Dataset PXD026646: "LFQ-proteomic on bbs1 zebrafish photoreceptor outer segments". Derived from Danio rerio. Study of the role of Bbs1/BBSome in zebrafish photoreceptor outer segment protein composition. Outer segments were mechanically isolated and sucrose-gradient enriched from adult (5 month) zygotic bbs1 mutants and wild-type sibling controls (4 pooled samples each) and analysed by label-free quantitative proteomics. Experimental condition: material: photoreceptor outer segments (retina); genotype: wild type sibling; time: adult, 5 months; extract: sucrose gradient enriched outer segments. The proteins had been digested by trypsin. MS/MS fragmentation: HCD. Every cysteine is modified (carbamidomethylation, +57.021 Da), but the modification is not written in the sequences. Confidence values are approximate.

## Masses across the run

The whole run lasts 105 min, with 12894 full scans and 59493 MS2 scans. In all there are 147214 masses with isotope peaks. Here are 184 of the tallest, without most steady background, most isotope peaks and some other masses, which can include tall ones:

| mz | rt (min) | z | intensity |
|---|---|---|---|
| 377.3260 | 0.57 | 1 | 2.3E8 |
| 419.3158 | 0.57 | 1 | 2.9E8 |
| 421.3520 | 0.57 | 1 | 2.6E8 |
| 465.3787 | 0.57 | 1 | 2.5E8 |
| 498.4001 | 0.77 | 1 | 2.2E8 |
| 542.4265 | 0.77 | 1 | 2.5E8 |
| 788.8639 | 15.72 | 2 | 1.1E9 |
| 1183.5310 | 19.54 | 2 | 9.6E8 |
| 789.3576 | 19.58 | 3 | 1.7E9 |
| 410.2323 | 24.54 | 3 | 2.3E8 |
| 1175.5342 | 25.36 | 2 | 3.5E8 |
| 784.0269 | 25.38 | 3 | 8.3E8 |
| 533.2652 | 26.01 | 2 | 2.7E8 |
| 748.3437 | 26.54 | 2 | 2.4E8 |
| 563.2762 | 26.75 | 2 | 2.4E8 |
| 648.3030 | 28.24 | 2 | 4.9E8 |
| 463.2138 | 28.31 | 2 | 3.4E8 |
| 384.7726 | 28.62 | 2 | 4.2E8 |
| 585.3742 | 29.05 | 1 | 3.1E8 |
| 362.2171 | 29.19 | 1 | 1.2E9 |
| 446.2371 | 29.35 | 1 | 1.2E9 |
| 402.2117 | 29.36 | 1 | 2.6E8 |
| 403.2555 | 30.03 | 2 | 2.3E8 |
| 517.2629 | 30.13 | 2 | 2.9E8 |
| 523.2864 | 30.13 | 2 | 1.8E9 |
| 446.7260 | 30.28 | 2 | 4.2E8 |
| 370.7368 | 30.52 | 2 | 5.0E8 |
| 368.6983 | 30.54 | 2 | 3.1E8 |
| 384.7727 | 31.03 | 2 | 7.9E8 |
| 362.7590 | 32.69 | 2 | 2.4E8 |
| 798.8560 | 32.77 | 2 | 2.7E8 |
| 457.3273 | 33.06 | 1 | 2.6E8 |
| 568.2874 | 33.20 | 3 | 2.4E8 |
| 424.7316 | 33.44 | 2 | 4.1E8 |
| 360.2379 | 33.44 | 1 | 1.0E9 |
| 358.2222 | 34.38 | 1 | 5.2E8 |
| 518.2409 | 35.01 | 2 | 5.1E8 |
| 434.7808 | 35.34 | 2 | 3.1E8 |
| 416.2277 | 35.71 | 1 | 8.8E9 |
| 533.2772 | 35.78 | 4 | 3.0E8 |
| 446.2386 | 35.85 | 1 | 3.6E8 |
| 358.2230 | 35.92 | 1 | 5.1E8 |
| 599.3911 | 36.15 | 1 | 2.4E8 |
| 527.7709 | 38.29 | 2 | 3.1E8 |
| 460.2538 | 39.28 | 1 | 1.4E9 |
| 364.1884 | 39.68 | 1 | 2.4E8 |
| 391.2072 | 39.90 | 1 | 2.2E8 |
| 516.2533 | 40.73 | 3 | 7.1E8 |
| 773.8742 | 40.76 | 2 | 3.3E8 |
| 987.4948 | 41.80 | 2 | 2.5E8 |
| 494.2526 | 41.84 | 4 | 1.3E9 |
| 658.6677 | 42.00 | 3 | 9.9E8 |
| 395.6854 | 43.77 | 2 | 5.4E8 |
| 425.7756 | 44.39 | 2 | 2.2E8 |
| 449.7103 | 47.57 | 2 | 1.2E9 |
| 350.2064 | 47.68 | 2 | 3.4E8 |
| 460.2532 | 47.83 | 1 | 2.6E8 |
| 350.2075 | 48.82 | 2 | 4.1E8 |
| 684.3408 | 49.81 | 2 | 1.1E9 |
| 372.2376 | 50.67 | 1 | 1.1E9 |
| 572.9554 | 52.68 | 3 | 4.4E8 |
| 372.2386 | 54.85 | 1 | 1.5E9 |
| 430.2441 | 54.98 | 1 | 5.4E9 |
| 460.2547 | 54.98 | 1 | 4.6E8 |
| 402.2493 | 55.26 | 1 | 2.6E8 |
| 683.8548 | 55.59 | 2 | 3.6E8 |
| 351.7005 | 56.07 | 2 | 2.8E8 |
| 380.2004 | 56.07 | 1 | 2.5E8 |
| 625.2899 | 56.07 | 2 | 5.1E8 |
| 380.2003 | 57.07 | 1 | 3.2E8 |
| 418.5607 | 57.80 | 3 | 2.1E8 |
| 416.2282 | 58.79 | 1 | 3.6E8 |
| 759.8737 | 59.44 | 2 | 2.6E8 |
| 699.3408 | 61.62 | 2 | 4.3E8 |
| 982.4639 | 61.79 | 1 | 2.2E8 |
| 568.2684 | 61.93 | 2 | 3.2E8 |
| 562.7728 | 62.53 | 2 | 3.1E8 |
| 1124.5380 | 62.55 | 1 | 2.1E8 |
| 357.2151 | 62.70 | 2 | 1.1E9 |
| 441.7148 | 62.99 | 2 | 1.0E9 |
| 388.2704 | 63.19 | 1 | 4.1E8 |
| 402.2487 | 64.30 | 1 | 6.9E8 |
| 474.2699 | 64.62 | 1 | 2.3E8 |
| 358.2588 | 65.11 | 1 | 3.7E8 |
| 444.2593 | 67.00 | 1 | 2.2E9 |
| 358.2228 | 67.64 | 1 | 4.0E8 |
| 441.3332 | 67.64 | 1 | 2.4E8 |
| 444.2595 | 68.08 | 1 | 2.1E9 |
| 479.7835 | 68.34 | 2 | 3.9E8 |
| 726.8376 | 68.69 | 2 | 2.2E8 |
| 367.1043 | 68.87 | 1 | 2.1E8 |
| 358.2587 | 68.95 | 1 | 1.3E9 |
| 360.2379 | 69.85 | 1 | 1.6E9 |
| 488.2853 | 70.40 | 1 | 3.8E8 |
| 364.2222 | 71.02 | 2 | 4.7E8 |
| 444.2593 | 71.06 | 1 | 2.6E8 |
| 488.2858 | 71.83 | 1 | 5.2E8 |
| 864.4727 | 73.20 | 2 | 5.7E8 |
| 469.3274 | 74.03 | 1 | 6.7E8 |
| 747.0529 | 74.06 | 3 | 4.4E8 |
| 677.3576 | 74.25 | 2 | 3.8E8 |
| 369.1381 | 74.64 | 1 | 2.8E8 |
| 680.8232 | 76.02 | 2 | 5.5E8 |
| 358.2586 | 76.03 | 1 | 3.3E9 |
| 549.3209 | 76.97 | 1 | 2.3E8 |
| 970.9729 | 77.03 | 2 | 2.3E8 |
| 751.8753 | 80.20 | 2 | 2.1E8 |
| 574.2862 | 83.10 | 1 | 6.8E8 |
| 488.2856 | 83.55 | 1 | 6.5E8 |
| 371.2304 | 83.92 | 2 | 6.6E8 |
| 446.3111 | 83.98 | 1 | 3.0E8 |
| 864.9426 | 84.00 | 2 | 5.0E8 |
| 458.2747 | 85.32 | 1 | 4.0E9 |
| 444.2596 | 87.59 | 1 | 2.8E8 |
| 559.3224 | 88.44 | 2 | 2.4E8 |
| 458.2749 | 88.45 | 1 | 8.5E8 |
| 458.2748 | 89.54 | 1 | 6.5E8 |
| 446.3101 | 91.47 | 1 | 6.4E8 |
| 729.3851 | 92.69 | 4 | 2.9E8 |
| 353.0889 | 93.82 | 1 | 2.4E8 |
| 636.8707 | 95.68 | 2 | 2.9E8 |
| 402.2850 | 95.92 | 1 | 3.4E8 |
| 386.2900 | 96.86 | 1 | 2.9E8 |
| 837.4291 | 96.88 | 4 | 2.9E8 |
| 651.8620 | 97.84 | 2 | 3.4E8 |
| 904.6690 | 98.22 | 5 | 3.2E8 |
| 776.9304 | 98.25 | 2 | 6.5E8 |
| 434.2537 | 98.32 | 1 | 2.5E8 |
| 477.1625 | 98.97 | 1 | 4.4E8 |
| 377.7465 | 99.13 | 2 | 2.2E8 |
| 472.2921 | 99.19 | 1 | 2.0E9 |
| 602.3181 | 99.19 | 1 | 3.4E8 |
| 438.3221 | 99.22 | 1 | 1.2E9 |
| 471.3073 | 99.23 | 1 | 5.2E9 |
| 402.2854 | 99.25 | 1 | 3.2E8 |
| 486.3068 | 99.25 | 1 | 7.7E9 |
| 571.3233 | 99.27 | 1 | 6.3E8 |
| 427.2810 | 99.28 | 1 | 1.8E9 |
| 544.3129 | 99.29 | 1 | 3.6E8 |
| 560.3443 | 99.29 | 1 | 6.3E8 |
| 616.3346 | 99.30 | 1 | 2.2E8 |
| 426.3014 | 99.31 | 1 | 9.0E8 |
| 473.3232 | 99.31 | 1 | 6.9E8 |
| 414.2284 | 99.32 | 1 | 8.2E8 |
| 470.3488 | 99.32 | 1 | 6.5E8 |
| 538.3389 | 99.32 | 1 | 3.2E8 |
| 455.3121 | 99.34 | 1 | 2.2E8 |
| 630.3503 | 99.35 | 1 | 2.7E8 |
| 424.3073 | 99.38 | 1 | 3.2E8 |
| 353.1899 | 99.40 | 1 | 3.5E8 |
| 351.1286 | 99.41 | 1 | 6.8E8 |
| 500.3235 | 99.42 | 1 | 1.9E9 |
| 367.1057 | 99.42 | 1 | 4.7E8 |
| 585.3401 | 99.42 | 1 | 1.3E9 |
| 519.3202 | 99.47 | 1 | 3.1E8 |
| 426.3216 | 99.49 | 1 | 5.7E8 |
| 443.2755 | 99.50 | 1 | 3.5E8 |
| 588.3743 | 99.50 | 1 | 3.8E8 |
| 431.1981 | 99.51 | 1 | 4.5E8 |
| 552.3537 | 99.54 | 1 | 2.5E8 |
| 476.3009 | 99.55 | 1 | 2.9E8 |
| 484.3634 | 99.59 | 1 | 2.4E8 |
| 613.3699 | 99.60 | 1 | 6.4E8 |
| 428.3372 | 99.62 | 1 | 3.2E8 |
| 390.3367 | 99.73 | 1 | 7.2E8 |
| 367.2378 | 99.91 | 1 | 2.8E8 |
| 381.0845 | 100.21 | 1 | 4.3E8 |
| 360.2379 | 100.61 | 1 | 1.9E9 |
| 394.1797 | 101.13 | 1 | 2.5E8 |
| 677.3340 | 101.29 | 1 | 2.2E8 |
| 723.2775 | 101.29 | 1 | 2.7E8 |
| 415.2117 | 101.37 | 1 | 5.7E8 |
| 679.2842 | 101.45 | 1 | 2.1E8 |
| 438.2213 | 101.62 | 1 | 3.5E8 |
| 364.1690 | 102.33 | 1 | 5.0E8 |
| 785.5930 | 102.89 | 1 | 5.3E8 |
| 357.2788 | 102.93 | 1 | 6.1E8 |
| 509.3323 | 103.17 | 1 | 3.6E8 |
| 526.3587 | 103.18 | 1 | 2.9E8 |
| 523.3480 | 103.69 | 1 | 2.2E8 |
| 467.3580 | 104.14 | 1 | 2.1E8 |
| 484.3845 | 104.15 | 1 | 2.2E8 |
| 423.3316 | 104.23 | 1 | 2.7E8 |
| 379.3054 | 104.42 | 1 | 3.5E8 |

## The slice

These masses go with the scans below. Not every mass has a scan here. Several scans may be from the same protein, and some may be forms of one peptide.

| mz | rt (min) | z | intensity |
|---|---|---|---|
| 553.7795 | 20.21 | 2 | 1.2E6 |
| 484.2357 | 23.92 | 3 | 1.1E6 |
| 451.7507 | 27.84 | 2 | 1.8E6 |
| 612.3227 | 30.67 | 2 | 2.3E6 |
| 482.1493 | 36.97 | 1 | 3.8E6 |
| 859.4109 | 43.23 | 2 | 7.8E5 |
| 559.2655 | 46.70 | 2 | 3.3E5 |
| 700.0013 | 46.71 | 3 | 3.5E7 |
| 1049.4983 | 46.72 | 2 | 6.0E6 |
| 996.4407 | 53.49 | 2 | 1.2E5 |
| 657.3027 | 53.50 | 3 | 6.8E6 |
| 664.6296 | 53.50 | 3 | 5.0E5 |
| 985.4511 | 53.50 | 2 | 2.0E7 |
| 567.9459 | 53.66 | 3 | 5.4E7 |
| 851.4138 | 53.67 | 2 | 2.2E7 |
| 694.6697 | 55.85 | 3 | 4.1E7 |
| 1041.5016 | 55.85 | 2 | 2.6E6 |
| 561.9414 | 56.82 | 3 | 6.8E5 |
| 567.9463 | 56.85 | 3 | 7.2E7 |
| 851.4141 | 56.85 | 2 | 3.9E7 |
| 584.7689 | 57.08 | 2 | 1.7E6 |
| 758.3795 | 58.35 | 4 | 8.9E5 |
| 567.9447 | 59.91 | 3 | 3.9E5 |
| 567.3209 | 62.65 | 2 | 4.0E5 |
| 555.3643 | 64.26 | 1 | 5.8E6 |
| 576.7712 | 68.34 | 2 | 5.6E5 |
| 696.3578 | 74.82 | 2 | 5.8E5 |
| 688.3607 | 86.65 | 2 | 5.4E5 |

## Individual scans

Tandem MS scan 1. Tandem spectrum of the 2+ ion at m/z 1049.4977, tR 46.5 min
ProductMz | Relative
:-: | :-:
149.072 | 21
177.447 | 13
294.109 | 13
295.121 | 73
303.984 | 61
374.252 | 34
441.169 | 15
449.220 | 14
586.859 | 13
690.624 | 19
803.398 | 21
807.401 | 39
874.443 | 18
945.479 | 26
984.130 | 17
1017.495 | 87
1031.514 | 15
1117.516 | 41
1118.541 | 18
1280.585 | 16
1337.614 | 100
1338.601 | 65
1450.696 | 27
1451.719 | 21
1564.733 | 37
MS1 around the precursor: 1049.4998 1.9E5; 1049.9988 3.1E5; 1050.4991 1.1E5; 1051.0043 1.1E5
Ion assignments: y3 374.252; y7 803.398; y8 874.443; y9 945.479; precursor-CH4SO^2 1017.495; y11 1117.516; y12 1280.585; y13 1337.614; y14 1450.696; y15 1564.733
Best candidate: AM[Oxidation]TTLNIGYGDAAAQDDARK
Certainty: 0.90

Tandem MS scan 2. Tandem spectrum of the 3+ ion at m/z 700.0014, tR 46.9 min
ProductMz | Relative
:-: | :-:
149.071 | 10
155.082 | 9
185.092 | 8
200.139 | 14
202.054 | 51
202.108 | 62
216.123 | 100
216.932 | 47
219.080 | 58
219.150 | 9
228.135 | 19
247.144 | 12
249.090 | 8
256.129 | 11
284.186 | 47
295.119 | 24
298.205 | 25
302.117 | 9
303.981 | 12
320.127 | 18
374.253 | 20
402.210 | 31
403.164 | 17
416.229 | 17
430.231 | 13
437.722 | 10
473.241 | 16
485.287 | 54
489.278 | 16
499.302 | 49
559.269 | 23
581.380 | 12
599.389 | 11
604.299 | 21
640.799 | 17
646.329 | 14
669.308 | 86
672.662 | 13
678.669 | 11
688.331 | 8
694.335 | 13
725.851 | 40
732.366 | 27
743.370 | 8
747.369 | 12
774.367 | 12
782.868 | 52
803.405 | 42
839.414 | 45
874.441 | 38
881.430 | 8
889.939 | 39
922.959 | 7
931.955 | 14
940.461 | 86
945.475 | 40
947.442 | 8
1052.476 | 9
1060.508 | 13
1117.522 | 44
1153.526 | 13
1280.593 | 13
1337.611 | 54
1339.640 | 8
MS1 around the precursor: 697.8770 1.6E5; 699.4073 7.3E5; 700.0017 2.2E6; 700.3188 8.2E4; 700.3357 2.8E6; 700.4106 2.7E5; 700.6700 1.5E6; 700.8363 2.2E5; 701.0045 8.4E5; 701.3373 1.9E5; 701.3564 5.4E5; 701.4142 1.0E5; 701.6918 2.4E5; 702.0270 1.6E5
The same neutral mass as scan 1, in a different charge state and at about the same time. Shared peaks include that scan's y3, y7, y8, y9, y11, y12 and y13.
Ion assignments: b2-CH4SO 155.082; internal LN-CO 200.139; b2 219.080; internal LN 228.135; internal M[Oxidation]T 249.090; b3-CH4SO 256.129; b3-H2O 302.117; b3 320.127; y3 374.253; y7^2 402.210; b4-H2O 403.164; internal TTLN 430.231; y8^2 437.722; y9^2 473.241; y4 489.278; y11^2 559.269; y5 604.299; y12^2 640.799; y13^2 669.308; precursor-CH4SO^3 678.669; precursor-NH3^3 694.335; y14^2 725.851; y6 732.366; b7-H2O 743.370; y15-NH3^2 774.367; y15^2 782.868; y7 803.405; y16^2 839.414; y8 874.441; y17-NH3^2 881.430; y17^2 889.939; y18-NH3^2 931.955; y18^2 940.461; y9 945.475; y10 1060.508; y11 1117.522; b11 1153.526; y12 1280.593; y13 1337.611
Best candidate: AM[Oxidation]TTLNIGYGDAAAQDDARK
Certainty: 0.99

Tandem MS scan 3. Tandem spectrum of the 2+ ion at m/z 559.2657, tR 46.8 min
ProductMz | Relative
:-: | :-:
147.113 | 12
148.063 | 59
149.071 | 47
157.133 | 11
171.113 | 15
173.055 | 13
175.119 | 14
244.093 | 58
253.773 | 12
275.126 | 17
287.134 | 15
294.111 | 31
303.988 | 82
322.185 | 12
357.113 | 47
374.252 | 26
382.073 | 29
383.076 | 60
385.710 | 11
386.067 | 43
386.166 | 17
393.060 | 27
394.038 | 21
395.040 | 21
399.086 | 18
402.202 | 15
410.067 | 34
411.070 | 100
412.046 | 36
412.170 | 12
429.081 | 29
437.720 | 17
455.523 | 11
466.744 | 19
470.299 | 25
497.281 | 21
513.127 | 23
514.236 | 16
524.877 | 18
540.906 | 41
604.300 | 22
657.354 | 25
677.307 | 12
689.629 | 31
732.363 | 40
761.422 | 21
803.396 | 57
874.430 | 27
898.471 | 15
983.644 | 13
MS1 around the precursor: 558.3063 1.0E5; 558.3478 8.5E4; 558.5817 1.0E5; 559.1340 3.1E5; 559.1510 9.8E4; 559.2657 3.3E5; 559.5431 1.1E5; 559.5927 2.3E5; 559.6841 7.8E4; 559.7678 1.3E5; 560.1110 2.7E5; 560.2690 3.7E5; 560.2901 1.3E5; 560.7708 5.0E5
Relative to scan 1, this peptide measures about 980.46 Da lighter. The two peak together, so the shorter may have broken off the longer in the ion source. Shared peaks include that scan's y3, y7 and y8.
Ion assignments: y1 147.113; b2 173.055; b3 244.093; y3 374.252; b5 386.166; y7^2 402.202; y8^2 437.720; y5 604.300; y6 732.363; y7 803.396; y8 874.430
Best candidate: GDAAAQDDARK
Certainty: 0.99

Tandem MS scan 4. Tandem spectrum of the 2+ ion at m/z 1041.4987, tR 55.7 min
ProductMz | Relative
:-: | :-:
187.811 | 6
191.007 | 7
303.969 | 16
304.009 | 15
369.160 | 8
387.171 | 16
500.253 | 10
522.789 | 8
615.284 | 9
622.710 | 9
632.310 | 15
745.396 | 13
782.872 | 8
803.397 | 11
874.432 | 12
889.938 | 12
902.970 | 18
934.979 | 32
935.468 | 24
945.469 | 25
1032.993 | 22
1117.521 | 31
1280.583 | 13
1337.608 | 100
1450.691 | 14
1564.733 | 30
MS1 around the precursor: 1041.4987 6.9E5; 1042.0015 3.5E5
Against scan 1, the neutral mass is about 16.00 Da lighter. Recurring here: scan 1's y7, y8, y9, y11, y12, y13, y14 and y15.
Ion assignments: b4-H2O 387.171; b5-H2O 500.253; b6-NH3 615.284; b6 632.310; b7 745.396; y15^2 782.872; y7 803.397; y8 874.432; y17^2 889.938; y9 945.469; precursor-NH3^2 1032.993; y11 1117.521; y12 1280.583; y13 1337.608; y14 1450.691; y15 1564.733
Best candidate: AMTTLNIGYGDAAAQDDARK
Certainty: 0.90

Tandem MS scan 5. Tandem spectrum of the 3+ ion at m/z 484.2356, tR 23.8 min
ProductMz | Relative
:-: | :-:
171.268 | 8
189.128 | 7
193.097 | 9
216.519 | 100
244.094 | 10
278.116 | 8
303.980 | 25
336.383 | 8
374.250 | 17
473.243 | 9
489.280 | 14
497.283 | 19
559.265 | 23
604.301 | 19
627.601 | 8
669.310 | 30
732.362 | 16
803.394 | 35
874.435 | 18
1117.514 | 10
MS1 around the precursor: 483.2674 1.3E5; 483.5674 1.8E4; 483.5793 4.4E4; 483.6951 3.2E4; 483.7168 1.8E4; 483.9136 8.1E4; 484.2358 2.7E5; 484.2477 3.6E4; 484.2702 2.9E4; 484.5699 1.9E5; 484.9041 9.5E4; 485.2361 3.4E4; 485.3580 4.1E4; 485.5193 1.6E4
Compared with scan 3, this peptide measures about 333.17 Da heavier. The peaks in common include scan 3's y3, y5, y6, y7 and y8.
Ion assignments: internal QD 244.094; y3 374.250; y9^2 473.243; y4 489.280; y11^2 559.265; y5 604.301; y13^2 669.310; y6 732.362; y7 803.394; y8 874.435; y11 1117.514
Best candidate: IGYGDAAAQDDARK
Certainty: 0.99

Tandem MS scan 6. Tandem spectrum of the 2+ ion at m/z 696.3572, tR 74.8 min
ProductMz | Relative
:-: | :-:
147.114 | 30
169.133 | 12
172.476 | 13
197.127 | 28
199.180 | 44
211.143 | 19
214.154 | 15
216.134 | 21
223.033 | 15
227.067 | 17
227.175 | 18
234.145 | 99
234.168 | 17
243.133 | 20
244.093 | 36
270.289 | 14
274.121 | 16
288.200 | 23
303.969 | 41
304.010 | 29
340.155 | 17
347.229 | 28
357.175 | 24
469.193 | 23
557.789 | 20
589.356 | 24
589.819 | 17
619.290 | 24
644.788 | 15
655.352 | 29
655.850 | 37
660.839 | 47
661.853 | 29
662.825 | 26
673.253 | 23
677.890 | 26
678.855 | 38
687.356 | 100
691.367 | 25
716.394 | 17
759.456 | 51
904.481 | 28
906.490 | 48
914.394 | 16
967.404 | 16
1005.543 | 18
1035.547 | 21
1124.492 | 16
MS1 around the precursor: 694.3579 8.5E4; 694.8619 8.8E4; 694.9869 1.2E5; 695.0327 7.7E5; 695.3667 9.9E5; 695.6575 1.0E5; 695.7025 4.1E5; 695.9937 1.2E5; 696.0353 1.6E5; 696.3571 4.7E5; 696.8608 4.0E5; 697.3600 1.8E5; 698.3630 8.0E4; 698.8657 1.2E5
Ion assignments: y1 147.114; internal LI-CO 199.180; y2-H2O 216.134; b2-NH3 227.067; internal LI 227.175; y2 234.145; internal LE 243.133; b2 244.093; b3-NH3 340.155; y3 347.229; b3 357.175; b4-NH3 469.193; y5 589.356; b6-NH3 673.253; precursor-H2O^2 687.356; y7 759.456; y8 906.490; b8-H2O 914.394; y9 1035.547
Best candidate: QDLEM[Oxidation]GLELISK
Certainty: 0.99

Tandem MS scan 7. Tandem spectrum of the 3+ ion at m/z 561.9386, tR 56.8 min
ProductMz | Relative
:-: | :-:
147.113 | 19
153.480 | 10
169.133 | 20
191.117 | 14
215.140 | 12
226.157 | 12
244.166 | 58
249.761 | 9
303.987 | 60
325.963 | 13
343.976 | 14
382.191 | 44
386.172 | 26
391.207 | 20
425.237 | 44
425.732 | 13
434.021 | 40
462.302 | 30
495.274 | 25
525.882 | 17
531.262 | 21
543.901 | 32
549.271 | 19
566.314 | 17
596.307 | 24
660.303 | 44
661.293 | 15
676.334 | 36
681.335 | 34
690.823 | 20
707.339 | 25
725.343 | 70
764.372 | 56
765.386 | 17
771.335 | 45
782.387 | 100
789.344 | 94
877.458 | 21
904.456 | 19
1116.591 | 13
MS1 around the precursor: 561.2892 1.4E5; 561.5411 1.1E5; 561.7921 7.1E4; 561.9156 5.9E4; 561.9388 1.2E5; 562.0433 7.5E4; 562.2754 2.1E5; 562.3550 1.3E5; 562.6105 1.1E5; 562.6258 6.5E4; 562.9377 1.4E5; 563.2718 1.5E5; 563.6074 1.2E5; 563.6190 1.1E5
Ion assignments: y1 147.113; internal TI 215.140; y2-H2O 226.157; y2 244.166; b3 382.191; y7-H2O^2 386.172; b4 495.274; y5-H2O 531.262; y5 549.271; b5 566.314; y6-CH4SO 596.307; y6 660.303; b6 681.335; y7-CH4SO 725.343; b7-H2O 764.372; y7-H2O 771.335; b7 782.387; y7 789.344; b8-H2O 877.458
Best candidate: LMHLADTIEE[Dehydrated]GTM[Oxidation]PK
Certainty: 0.60
Also possible: LMHLADTIEEGT[Dehydrated]M[Oxidation]PK, 0.20; LMHLADTIE[Dehydrated]EGTM[Oxidation]PK, 0.10

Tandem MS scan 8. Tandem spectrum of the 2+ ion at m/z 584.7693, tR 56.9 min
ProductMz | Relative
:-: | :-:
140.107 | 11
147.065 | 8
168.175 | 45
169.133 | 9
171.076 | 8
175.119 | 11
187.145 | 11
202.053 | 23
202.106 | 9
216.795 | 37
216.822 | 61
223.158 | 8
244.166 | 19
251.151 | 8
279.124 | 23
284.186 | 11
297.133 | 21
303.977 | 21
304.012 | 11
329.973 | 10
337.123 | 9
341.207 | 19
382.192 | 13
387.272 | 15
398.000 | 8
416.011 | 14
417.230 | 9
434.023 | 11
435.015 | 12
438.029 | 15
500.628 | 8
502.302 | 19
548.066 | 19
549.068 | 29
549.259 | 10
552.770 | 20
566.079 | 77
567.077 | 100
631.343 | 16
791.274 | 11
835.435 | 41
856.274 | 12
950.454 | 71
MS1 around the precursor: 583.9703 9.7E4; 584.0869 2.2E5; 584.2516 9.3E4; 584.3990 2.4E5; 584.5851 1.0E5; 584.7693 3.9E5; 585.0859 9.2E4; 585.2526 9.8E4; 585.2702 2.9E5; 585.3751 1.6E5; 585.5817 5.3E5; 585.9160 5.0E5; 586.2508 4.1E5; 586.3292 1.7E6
Ion assignments: y1 175.119; y3 387.272; y4 502.302; y9^2 549.259; precursor-CH4SO^2 552.770; y5 631.343; y7 835.435; y8 950.454
Best candidate: AM[Oxidation]DGFEDVIR
Certainty: 0.99

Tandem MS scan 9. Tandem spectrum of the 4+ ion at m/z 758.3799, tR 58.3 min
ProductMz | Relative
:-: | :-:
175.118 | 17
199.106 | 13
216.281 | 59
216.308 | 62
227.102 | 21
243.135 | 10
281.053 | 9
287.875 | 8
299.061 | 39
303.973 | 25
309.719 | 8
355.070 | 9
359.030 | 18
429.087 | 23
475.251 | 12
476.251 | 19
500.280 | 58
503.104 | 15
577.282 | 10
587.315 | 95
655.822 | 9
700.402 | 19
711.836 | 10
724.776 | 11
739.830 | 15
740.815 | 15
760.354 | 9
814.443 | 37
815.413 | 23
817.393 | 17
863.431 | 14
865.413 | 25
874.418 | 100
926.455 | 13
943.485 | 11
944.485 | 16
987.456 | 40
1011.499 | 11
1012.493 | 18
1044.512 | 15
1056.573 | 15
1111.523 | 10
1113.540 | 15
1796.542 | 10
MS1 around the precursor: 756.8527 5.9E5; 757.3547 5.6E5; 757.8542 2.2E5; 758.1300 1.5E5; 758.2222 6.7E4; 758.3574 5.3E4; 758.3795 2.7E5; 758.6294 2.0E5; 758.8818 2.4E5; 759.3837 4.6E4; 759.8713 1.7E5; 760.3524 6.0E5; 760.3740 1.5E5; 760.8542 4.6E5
Ion assignments: y1 175.118; internal TP 199.106; internal PE 227.102; internal EL 243.135; y4 500.280; y5 587.315; y6 700.402; y7 814.443; b17^2 817.393; b18-H2O^2 865.413; b18^2 874.418; y8-NH3 926.455; y8 943.485; y8 iso1 944.485; b20^2 987.456; y9 1056.573
Best candidate: KTPEGSASPVQGQHGATNPELENLSPLDR selected as M+1
Certainty: 0.90

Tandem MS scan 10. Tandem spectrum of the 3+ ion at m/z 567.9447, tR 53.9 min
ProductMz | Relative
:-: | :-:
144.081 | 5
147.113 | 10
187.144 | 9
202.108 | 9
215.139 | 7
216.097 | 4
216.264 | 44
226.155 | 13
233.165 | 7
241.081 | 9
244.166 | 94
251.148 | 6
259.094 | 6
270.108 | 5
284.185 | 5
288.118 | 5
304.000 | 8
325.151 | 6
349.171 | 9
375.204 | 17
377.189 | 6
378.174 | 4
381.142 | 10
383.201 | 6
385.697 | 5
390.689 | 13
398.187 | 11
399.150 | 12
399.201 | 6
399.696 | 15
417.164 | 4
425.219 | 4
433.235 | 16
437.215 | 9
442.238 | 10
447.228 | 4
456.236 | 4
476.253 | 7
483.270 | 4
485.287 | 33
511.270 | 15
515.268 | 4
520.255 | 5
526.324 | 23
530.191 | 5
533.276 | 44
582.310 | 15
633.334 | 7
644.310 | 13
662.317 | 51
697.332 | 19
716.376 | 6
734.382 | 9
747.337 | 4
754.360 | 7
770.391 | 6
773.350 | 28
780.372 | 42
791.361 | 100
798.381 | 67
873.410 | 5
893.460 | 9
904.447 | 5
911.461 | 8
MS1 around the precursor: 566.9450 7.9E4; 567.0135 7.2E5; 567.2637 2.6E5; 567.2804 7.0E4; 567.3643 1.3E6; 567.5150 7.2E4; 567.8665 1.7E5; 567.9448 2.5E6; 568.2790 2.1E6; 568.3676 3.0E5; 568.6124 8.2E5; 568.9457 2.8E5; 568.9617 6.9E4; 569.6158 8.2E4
Ion assignments: y1 147.113; internal TI-CO 187.144; internal TI 215.139; y2-H2O 226.155; internal EE-H2O 241.081; y2 244.166; internal EE 259.094; internal ADT-H2O 270.108; internal ADT 288.118; b6^2 349.171; y3 375.204; b7-H2O^2 390.689; b3 398.187; b7^2 399.696; internal EEGT 417.164; internal HLAD 437.215; b8-H2O^2 447.228; b8^2 456.236; y4 476.253; b4 511.270; y5-H2O 515.268; y5 533.276; b5 582.310; b6-CH4SO 633.334; y6-H2O 644.310; y6 662.317; b6 697.332; b7-CH4SO 734.382; a7 770.391; y7-H2O 773.350; b7-H2O 780.372; y7 791.361; b7 798.381; b8-H2O 893.460; y8 904.447; b8 911.461
Best candidate: LM[Oxidation]HLADTIEEGTMPK
Certainty: 0.99

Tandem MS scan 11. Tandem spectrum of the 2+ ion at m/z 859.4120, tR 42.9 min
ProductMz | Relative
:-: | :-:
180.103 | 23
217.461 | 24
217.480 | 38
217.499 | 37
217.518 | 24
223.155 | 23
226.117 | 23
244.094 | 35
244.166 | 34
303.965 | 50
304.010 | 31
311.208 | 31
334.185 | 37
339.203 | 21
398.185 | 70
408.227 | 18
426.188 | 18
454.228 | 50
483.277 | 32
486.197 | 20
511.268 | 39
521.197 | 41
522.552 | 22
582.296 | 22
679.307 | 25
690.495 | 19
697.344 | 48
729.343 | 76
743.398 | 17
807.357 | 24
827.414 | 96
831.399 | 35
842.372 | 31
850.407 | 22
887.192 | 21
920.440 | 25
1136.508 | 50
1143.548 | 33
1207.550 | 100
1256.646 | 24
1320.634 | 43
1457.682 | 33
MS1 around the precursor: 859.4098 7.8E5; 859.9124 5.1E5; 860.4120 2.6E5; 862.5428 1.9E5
Relative to scan 10, this peptide measures about 16.00 Da heavier. Shared peaks include that scan's b3, b4, b5, b6 and y2. Moved by the same mass: that scan's y7 to 807.357, y8 to 920.440.
Ion assignments: y2 244.166; b3-CH4SO 334.185; b3 398.185; a4 483.277; b4 511.268; b5 582.296; b6 697.344; y13^2 729.343; y7 807.357; precursor-CH4SO^2 827.414; precursor-H2O^2 850.407; y8 920.440; y10 1136.508; y11-CH4SO 1143.548; y11 1207.550; y12 1320.634; y13 1457.682
Best candidate: LM[Oxidation]HLADTIEEGTM[Oxidation]PK
Certainty: 0.99

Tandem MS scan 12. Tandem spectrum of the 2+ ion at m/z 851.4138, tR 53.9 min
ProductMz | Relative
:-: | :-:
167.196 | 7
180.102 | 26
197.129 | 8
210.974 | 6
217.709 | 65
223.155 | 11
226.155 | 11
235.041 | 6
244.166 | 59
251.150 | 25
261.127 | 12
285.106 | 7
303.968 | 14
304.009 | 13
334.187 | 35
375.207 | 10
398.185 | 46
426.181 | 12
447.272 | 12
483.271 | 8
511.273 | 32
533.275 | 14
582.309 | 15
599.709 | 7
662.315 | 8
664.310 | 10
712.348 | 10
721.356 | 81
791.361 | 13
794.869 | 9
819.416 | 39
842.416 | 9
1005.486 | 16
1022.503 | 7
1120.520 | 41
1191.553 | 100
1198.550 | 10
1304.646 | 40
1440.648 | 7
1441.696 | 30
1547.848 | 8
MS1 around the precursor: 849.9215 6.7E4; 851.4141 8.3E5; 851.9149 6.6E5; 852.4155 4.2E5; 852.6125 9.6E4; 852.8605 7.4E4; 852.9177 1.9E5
The same neutral mass as scan 10, at another charge and at about the same time. Shared peaks include that scan's b3, b4, b5, y2, y3, y5, y6 and y7.
Ion assignments: b2-CH4SO 197.129; internal HL-CO 223.155; y2-H2O 226.155; y2 244.166; internal HL 251.150; b2 261.127; b3-CH4SO 334.187; y3 375.207; b3 398.185; b4-CH4SO 447.272; b4 511.273; y5 533.275; b5 582.309; y6 662.315; b12^2 664.310; y13-H2O^2 712.348; y13^2 721.356; y7 791.361; y14^2 794.869; precursor-CH4SO^2 819.416; precursor-H2O^2 842.416; y9 1005.486; b9-H2O 1022.503; y10 1120.520; y11 1191.553; y12 1304.646; b13-H2O 1440.648; y13 1441.696
Best candidate: LM[Oxidation]HLADTIEEGTMPK
Certainty: 0.99

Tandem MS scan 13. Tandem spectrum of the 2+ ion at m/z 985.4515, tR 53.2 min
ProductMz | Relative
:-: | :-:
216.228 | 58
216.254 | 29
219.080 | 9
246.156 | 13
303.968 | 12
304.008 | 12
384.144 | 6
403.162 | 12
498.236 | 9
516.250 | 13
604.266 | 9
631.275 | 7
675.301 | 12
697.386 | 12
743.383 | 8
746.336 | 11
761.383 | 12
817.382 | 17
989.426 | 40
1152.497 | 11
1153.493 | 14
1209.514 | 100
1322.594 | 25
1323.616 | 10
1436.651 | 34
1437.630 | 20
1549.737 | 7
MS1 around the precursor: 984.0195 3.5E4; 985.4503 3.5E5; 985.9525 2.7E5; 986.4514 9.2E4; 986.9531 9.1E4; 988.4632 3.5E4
Against scan 1, this peptide measures about 128.09 Da lighter. Shifted by that mass: scan 1's y3 to 246.156 (y2 here), y7 to 675.301 (y6 here), y8 to 746.336 (y7 here), y9 to 817.382 (y8 here), y11 to 989.426 (y10 here).
Ion assignments: b2 219.080; y2 246.156; b4-H2O 403.162; b5-H2O 516.250; y5 604.266; b6-NH3 631.275; y6 675.301; b7-CH4SO 697.386; b7-H2O 743.383; y7 746.336; b7 761.383; y8 817.382; y10 989.426; y11 1152.497; y11 iso1 1153.493; y12 1209.514; y13 1322.594; y14 1436.651; y15 1549.737
Best candidate: AM[Oxidation]TTLNIGYGDAAAQDDAR
Certainty: 0.99

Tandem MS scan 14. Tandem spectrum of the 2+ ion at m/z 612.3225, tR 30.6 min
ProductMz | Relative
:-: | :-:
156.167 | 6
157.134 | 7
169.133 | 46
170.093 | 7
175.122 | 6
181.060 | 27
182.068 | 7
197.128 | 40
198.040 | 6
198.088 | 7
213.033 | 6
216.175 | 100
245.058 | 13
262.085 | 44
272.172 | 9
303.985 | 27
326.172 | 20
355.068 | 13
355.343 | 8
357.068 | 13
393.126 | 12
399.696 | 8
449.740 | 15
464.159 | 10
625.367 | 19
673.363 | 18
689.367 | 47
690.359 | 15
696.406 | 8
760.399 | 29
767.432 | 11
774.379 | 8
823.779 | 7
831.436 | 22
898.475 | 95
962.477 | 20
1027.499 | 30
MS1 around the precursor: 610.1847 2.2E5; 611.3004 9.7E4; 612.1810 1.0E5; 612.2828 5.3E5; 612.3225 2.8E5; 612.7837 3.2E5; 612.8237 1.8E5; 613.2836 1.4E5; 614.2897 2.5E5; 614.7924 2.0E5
Ion assignments: a2 169.133; y1 175.122; b2 197.128; y2 272.172; b3 326.172; y9^2 449.740; y7 673.363; y9 898.475
Best candidate: PVEPQSGSGLPR
Certainty: 0.85

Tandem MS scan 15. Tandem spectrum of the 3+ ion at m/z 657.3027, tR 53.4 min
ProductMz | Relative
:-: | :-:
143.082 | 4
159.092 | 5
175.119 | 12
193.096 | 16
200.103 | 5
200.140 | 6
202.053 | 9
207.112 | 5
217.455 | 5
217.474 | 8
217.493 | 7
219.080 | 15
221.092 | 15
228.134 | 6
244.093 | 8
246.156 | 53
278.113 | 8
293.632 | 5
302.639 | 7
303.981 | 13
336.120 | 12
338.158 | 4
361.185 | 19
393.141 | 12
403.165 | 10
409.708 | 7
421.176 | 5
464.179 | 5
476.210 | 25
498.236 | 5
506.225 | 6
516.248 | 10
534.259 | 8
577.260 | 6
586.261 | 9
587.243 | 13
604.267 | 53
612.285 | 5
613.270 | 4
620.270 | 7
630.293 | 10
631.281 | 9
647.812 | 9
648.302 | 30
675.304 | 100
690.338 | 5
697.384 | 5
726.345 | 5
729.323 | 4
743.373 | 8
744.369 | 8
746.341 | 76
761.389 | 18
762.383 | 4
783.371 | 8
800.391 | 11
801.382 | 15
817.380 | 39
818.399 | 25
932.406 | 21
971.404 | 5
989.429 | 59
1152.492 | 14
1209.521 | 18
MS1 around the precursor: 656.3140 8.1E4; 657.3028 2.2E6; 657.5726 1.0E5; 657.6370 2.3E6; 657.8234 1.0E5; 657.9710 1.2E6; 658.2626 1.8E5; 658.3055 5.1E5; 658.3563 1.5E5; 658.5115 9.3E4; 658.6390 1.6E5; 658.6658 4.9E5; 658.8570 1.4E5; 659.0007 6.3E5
Same neutral mass as scan 13, at another charge and at about the same time. Recurring here: that scan's y2, y5, y6, y7, y8, y10, y11 and y12.
Ion assignments: internal AA 143.082; y1 175.119; internal GY-CO 193.096; internal AQ 200.103; internal LN-CO 200.140; b2 219.080; internal GY 221.092; internal LN 228.134; internal QD 244.093; y2 246.156; internal GYG 278.113; y5-H2O^2 293.632; y5^2 302.639; internal YGD 336.120; y6^2 338.158; y3 361.185; internal GYGD 393.141; b4-H2O 403.165; b4 421.176; y4 476.210; b5-H2O 516.248; b5 534.259; y5-H2O 586.261; y5-NH3 587.243; y5 604.267; b6-H2O 630.293; b6-NH3 631.281; b6 648.302; y6 675.304; b7-CH4SO 697.384; y7-NH3 729.323; b7-H2O 743.373; b7-NH3 744.369; y7 746.341; b7 761.389; b8-H2O 800.391; b8-NH3 801.382; y8 817.380; b8 818.399; y9 932.406; y10 989.429; y11 1152.492; y12 1209.521
Best candidate: AM[Oxidation]TTLNIGYGDAAAQDDAR
Certainty: 0.99

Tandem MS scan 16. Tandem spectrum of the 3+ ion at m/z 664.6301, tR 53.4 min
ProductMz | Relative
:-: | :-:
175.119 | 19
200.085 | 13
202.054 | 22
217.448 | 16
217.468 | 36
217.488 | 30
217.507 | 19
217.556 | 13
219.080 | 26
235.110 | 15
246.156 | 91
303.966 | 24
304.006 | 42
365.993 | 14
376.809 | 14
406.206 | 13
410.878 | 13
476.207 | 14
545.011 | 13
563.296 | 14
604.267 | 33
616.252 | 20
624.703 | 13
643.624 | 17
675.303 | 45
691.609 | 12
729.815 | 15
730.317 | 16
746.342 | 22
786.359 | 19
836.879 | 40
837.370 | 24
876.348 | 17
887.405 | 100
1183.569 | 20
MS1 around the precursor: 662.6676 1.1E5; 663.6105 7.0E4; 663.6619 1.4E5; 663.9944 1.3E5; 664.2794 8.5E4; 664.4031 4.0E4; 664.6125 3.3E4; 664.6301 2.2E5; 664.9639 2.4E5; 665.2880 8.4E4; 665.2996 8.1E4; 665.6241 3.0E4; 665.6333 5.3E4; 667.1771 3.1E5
Compared with scan 13, the neutral mass is about 21.98 Da heavier. Recurring here: that scan's b2, y2, y5, y6 and y7.
Ion assignments: y1 175.119; b2 219.080; y2 246.156; y4 476.207; y5 604.267; y12^2 616.252; y6 675.303; y14^2 729.815; y14^2 iso1 730.317; y7 746.342; y15^2 786.359; y16^2 836.879; y17^2 887.405
Best candidate: AM[Oxidation]TTLNIGYGDAAAQDDAR, carrying a sodium ion in place of a proton (+21.982 Da) at an undetermined site
Certainty: 0.90

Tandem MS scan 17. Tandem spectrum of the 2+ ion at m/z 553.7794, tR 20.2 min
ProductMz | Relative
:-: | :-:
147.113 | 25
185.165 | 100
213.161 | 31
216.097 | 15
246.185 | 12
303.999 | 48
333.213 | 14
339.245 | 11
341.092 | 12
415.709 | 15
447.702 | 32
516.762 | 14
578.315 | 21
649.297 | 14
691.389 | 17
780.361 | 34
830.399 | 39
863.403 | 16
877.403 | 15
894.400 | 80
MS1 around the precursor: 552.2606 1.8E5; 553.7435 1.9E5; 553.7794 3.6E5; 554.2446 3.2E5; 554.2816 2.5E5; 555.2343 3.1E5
Ion assignments: y1 147.113; a2 185.165; b2 213.161; y2 246.185; y3 333.213; y8-CH4SO^2 415.709; y8^2 447.702; y7 780.361; y8-CH4SO 830.399; y8 894.400
Best candidate: VINM[Oxidation]NDASVK
Certainty: 0.90

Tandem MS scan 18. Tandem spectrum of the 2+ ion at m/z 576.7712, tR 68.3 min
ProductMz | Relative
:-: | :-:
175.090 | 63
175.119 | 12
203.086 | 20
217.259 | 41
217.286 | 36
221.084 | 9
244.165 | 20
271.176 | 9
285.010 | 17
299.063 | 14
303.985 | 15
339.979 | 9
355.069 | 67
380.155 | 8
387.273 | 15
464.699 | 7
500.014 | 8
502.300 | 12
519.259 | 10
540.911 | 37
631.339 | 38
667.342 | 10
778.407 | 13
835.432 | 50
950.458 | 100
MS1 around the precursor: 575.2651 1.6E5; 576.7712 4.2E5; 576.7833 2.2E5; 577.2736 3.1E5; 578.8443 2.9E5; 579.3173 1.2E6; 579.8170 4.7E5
Compared with scan 8, the neutral mass is about 16.00 Da lighter. Shared peaks include scan 8's y1, y3, y4, y5, y7 and y8.
Ion assignments: a2 175.090; y1 175.119; b2 203.086; y2-NH3 271.176; y3 387.273; y4 502.300; y5 631.339; y6 778.407; y7 835.432; y8 950.458
Best candidate: AMDGFEDVIR
Certainty: 0.99

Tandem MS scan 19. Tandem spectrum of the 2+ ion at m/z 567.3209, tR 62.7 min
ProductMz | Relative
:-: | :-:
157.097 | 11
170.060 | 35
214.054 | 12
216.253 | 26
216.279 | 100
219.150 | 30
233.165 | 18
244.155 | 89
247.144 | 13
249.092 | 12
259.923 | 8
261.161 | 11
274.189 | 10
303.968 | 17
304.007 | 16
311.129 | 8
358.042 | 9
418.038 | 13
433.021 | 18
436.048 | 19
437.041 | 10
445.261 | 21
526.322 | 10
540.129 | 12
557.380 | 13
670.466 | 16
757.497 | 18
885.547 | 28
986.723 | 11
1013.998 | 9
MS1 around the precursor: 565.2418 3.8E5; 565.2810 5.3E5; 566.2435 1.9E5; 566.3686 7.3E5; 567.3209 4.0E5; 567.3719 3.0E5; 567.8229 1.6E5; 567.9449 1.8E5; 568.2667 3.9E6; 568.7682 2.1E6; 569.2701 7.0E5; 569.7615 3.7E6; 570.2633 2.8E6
Ion assignments: b2 249.092; y2 274.189; y5 557.380; y6 670.466; y7 757.497
Best candidate: TM[Oxidation]QSILAVVR
Certainty: 0.95

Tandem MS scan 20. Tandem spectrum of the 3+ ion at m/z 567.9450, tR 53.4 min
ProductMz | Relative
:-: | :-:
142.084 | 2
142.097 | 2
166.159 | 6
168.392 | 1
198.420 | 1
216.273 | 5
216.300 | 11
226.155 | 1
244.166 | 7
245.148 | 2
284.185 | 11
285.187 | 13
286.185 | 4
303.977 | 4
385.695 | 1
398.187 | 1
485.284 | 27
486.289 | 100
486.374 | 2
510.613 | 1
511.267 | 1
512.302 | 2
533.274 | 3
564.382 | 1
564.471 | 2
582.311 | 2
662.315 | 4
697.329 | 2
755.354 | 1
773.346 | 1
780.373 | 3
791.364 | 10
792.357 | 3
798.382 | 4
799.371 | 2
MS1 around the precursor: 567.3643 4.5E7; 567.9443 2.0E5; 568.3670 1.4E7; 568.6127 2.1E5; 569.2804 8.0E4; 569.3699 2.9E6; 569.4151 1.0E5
The same neutral mass as scan 12, at another charge. Recurring here: scan 12's b3, b4, b5, y2, y5, y6 and y7.
Ion assignments: y2-H2O 226.155; y2 244.166; b3 398.187; b4 511.267; y5 533.274; b5 582.311; y6 662.315; b6 697.329; y7-H2O 773.346; b7-H2O 780.373; y7 791.364; b7 798.382
Best candidate: LM[Oxidation]HLADTIEEGTMPK
Certainty: 0.99

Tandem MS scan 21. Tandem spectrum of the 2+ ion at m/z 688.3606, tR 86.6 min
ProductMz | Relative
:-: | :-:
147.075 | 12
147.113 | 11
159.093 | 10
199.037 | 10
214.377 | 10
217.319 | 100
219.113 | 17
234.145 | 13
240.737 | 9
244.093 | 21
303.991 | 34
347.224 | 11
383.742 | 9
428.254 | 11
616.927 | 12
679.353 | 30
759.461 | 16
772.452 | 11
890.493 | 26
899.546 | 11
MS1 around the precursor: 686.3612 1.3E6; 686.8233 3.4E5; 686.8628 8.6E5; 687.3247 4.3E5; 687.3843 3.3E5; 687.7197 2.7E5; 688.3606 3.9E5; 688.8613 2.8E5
Compared with scan 6, this peptide measures about 15.99 Da lighter. The peaks in common include scan 6's b2, y1, y2, y3 and y7. Moved by the same mass: that scan's y8 to 890.493.
Ion assignments: y1 147.113; y2 234.145; b2 244.093; y3 347.224; precursor-H2O^2 679.353; y7 759.461; y8 890.493
Best candidate: QDLEMGLELISK
Certainty: 0.99

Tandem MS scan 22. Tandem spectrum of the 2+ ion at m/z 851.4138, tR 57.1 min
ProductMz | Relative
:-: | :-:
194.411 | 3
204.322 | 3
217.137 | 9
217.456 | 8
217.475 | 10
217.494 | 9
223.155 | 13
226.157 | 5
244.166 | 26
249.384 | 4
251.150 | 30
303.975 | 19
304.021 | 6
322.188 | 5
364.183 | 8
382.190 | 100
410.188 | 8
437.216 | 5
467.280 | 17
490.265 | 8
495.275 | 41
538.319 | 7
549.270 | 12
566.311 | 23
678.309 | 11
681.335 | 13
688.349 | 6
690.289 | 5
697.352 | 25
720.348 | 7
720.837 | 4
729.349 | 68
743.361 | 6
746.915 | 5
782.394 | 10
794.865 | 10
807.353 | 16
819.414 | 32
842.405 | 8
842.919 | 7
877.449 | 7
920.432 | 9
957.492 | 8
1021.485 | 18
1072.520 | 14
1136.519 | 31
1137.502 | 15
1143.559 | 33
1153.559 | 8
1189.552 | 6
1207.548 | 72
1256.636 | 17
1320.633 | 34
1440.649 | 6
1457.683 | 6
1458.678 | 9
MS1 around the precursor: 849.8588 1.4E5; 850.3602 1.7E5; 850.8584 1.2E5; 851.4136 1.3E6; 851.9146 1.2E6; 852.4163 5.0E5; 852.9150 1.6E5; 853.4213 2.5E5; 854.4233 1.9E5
Relative to scan 11, the neutral mass is about 16.00 Da lighter. Recurring here: scan 11's y2, y7, y8, y10, y11, y12, y13 and y13^2. Shifted by that mass: that scan's b3 to 382.190, b4 to 495.275, b5 to 566.311, b6 to 681.335.
Ion assignments: a2 217.137; internal HL-CO 223.155; y2-H2O 226.157; y2 244.166; internal HL 251.150; internal HLA 322.188; b3-H2O 364.183; b3 382.190; internal HLAD 437.216; a4 467.280; b4 495.275; a5 538.319; y5 549.270; b5 566.311; y6 678.309; b6 681.335; y13-CH4SO^2 697.352; y13-H2O^2 720.348; b13-H2O^2 720.837; y13^2 729.349; y7-CH4SO 743.361; b7 782.394; y14^2 794.865; y7 807.353; precursor-CH4SO^2 819.414; precursor-H2O^2 842.405; b8-H2O 877.449; y8 920.432; y9-CH4SO 957.492; y9 1021.485; y10-CH4SO 1072.520; y10 1136.519; y11-CH4SO 1143.559; b10 1153.559; y11-H2O 1189.552; y11 1207.548; y12-CH4SO 1256.636; y12 1320.633; b13-H2O 1440.649; y13 1457.683; b13 1458.678
Best candidate: LMHLADTIEEGTM[Oxidation]PK
Certainty: 0.99

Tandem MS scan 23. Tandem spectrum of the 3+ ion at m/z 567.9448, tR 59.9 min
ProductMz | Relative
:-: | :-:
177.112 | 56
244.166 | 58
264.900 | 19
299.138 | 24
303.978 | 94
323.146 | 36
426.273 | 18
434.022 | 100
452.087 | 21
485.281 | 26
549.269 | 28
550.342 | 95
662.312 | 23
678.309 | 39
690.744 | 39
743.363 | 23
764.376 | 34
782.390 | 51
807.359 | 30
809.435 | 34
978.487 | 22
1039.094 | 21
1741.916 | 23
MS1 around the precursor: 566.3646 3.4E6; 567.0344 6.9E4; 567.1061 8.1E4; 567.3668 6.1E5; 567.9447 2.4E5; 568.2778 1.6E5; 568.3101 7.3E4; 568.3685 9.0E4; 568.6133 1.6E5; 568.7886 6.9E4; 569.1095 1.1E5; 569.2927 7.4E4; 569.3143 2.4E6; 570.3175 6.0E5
The same neutral mass as scan 22, at another charge, but 3 min later. Recurring here: scan 22's b7, y2, y5, y6 and y7.
Ion assignments: y2 244.166; y5 549.269; y6 678.309; b7-H2O 764.376; b7 782.390; y7 807.359
Best candidate: LMHLADTIEEGTM[Oxidation]PK
Certainty: 0.90

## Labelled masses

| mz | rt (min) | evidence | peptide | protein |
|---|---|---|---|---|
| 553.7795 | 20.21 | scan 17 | VINM[Oxidation]NDASVK | tomm70a |
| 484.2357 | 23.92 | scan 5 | IGYGDAAAQDDARK | gnat1 |
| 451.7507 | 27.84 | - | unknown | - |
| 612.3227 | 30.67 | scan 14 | PVEPQSGSGLPR | tomm70a |
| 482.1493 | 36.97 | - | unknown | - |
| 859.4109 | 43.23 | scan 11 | LM[Oxidation]HLADTIEEGTM[Oxidation]PK | gnat1 |
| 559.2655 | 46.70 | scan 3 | GDAAAQDDARK | gnat1 |
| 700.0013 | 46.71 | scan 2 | AM[Oxidation]TTLNIGYGDAAAQDDARK | gnat1 |
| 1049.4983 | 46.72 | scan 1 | AM[Oxidation]TTLNIGYGDAAAQDDARK | gnat1 |
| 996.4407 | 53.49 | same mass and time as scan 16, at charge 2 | AM[Oxidation]TTLNIGYGDAAAQDDAR, carrying a sodium ion in place of a proton (+21.982 Da) at an undetermined site | gnat1 |
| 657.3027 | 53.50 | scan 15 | AM[Oxidation]TTLNIGYGDAAAQDDAR | gnat1 |
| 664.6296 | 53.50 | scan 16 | AM[Oxidation]TTLNIGYGDAAAQDDAR with a sodium ion in place of a proton (+21.982 Da) (unlocalised) | gnat1 |
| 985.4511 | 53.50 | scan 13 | AM[Oxidation]TTLNIGYGDAAAQDDAR | gnat1 |
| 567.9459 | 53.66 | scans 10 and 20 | LM[Oxidation]HLADTIEEGTMPK | gnat1 |
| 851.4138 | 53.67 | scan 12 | LM[Oxidation]HLADTIEEGTMPK | gnat1 |
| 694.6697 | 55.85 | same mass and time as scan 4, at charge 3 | AMTTLNIGYGDAAAQDDARK | gnat1 |
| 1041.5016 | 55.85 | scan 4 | AMTTLNIGYGDAAAQDDARK | gnat1 |
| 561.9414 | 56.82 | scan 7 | LMHLADTIEE[Dehydrated]GTM[Oxidation]PK (site uncertain) | gnat1 |
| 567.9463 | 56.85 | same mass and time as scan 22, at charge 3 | LMHLADTIEEGTM[Oxidation]PK | gnat1 |
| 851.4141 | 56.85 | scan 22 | LMHLADTIEEGTM[Oxidation]PK | gnat1 |
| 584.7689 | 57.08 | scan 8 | AM[Oxidation]DGFEDVIR | tomm70a |
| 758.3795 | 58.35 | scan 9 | KTPEGSASPVQGQHGATNPELENLSPLDR selected as M+1 | tomm70a |
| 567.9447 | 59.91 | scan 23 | LMHLADTIEEGTM[Oxidation]PK | gnat1 |
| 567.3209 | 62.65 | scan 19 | TM[Oxidation]QSILAVVR | gnat1 |
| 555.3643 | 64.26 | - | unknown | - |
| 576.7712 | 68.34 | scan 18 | AMDGFEDVIR | tomm70a |
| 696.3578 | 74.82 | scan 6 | QDLEM[Oxidation]GLELISK | tomm70a |
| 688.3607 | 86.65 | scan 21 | QDLEMGLELISK | tomm70a |

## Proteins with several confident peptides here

- Scans 1, 2, 3, 4, 5, 7, 10, 11, 12, 13, 15, 16, 19, 20, 22 and 23: 6 peptides of Guanine nucleotide-binding protein (G protein), alpha transducing activity polypeptide 1 (gnat1, Q90WX6). These scans cover residues 73-117 of its 350 residues.
- Scans 6, 8, 9, 14, 17, 18 and 21: 5 peptides of Mitochondrial import receptor subunit TOM70 (tomm70a, Q6PBY6). These scans cover residues 6-17, 55-83, 325-334, 431-440 and 495-506 of its 578 residues.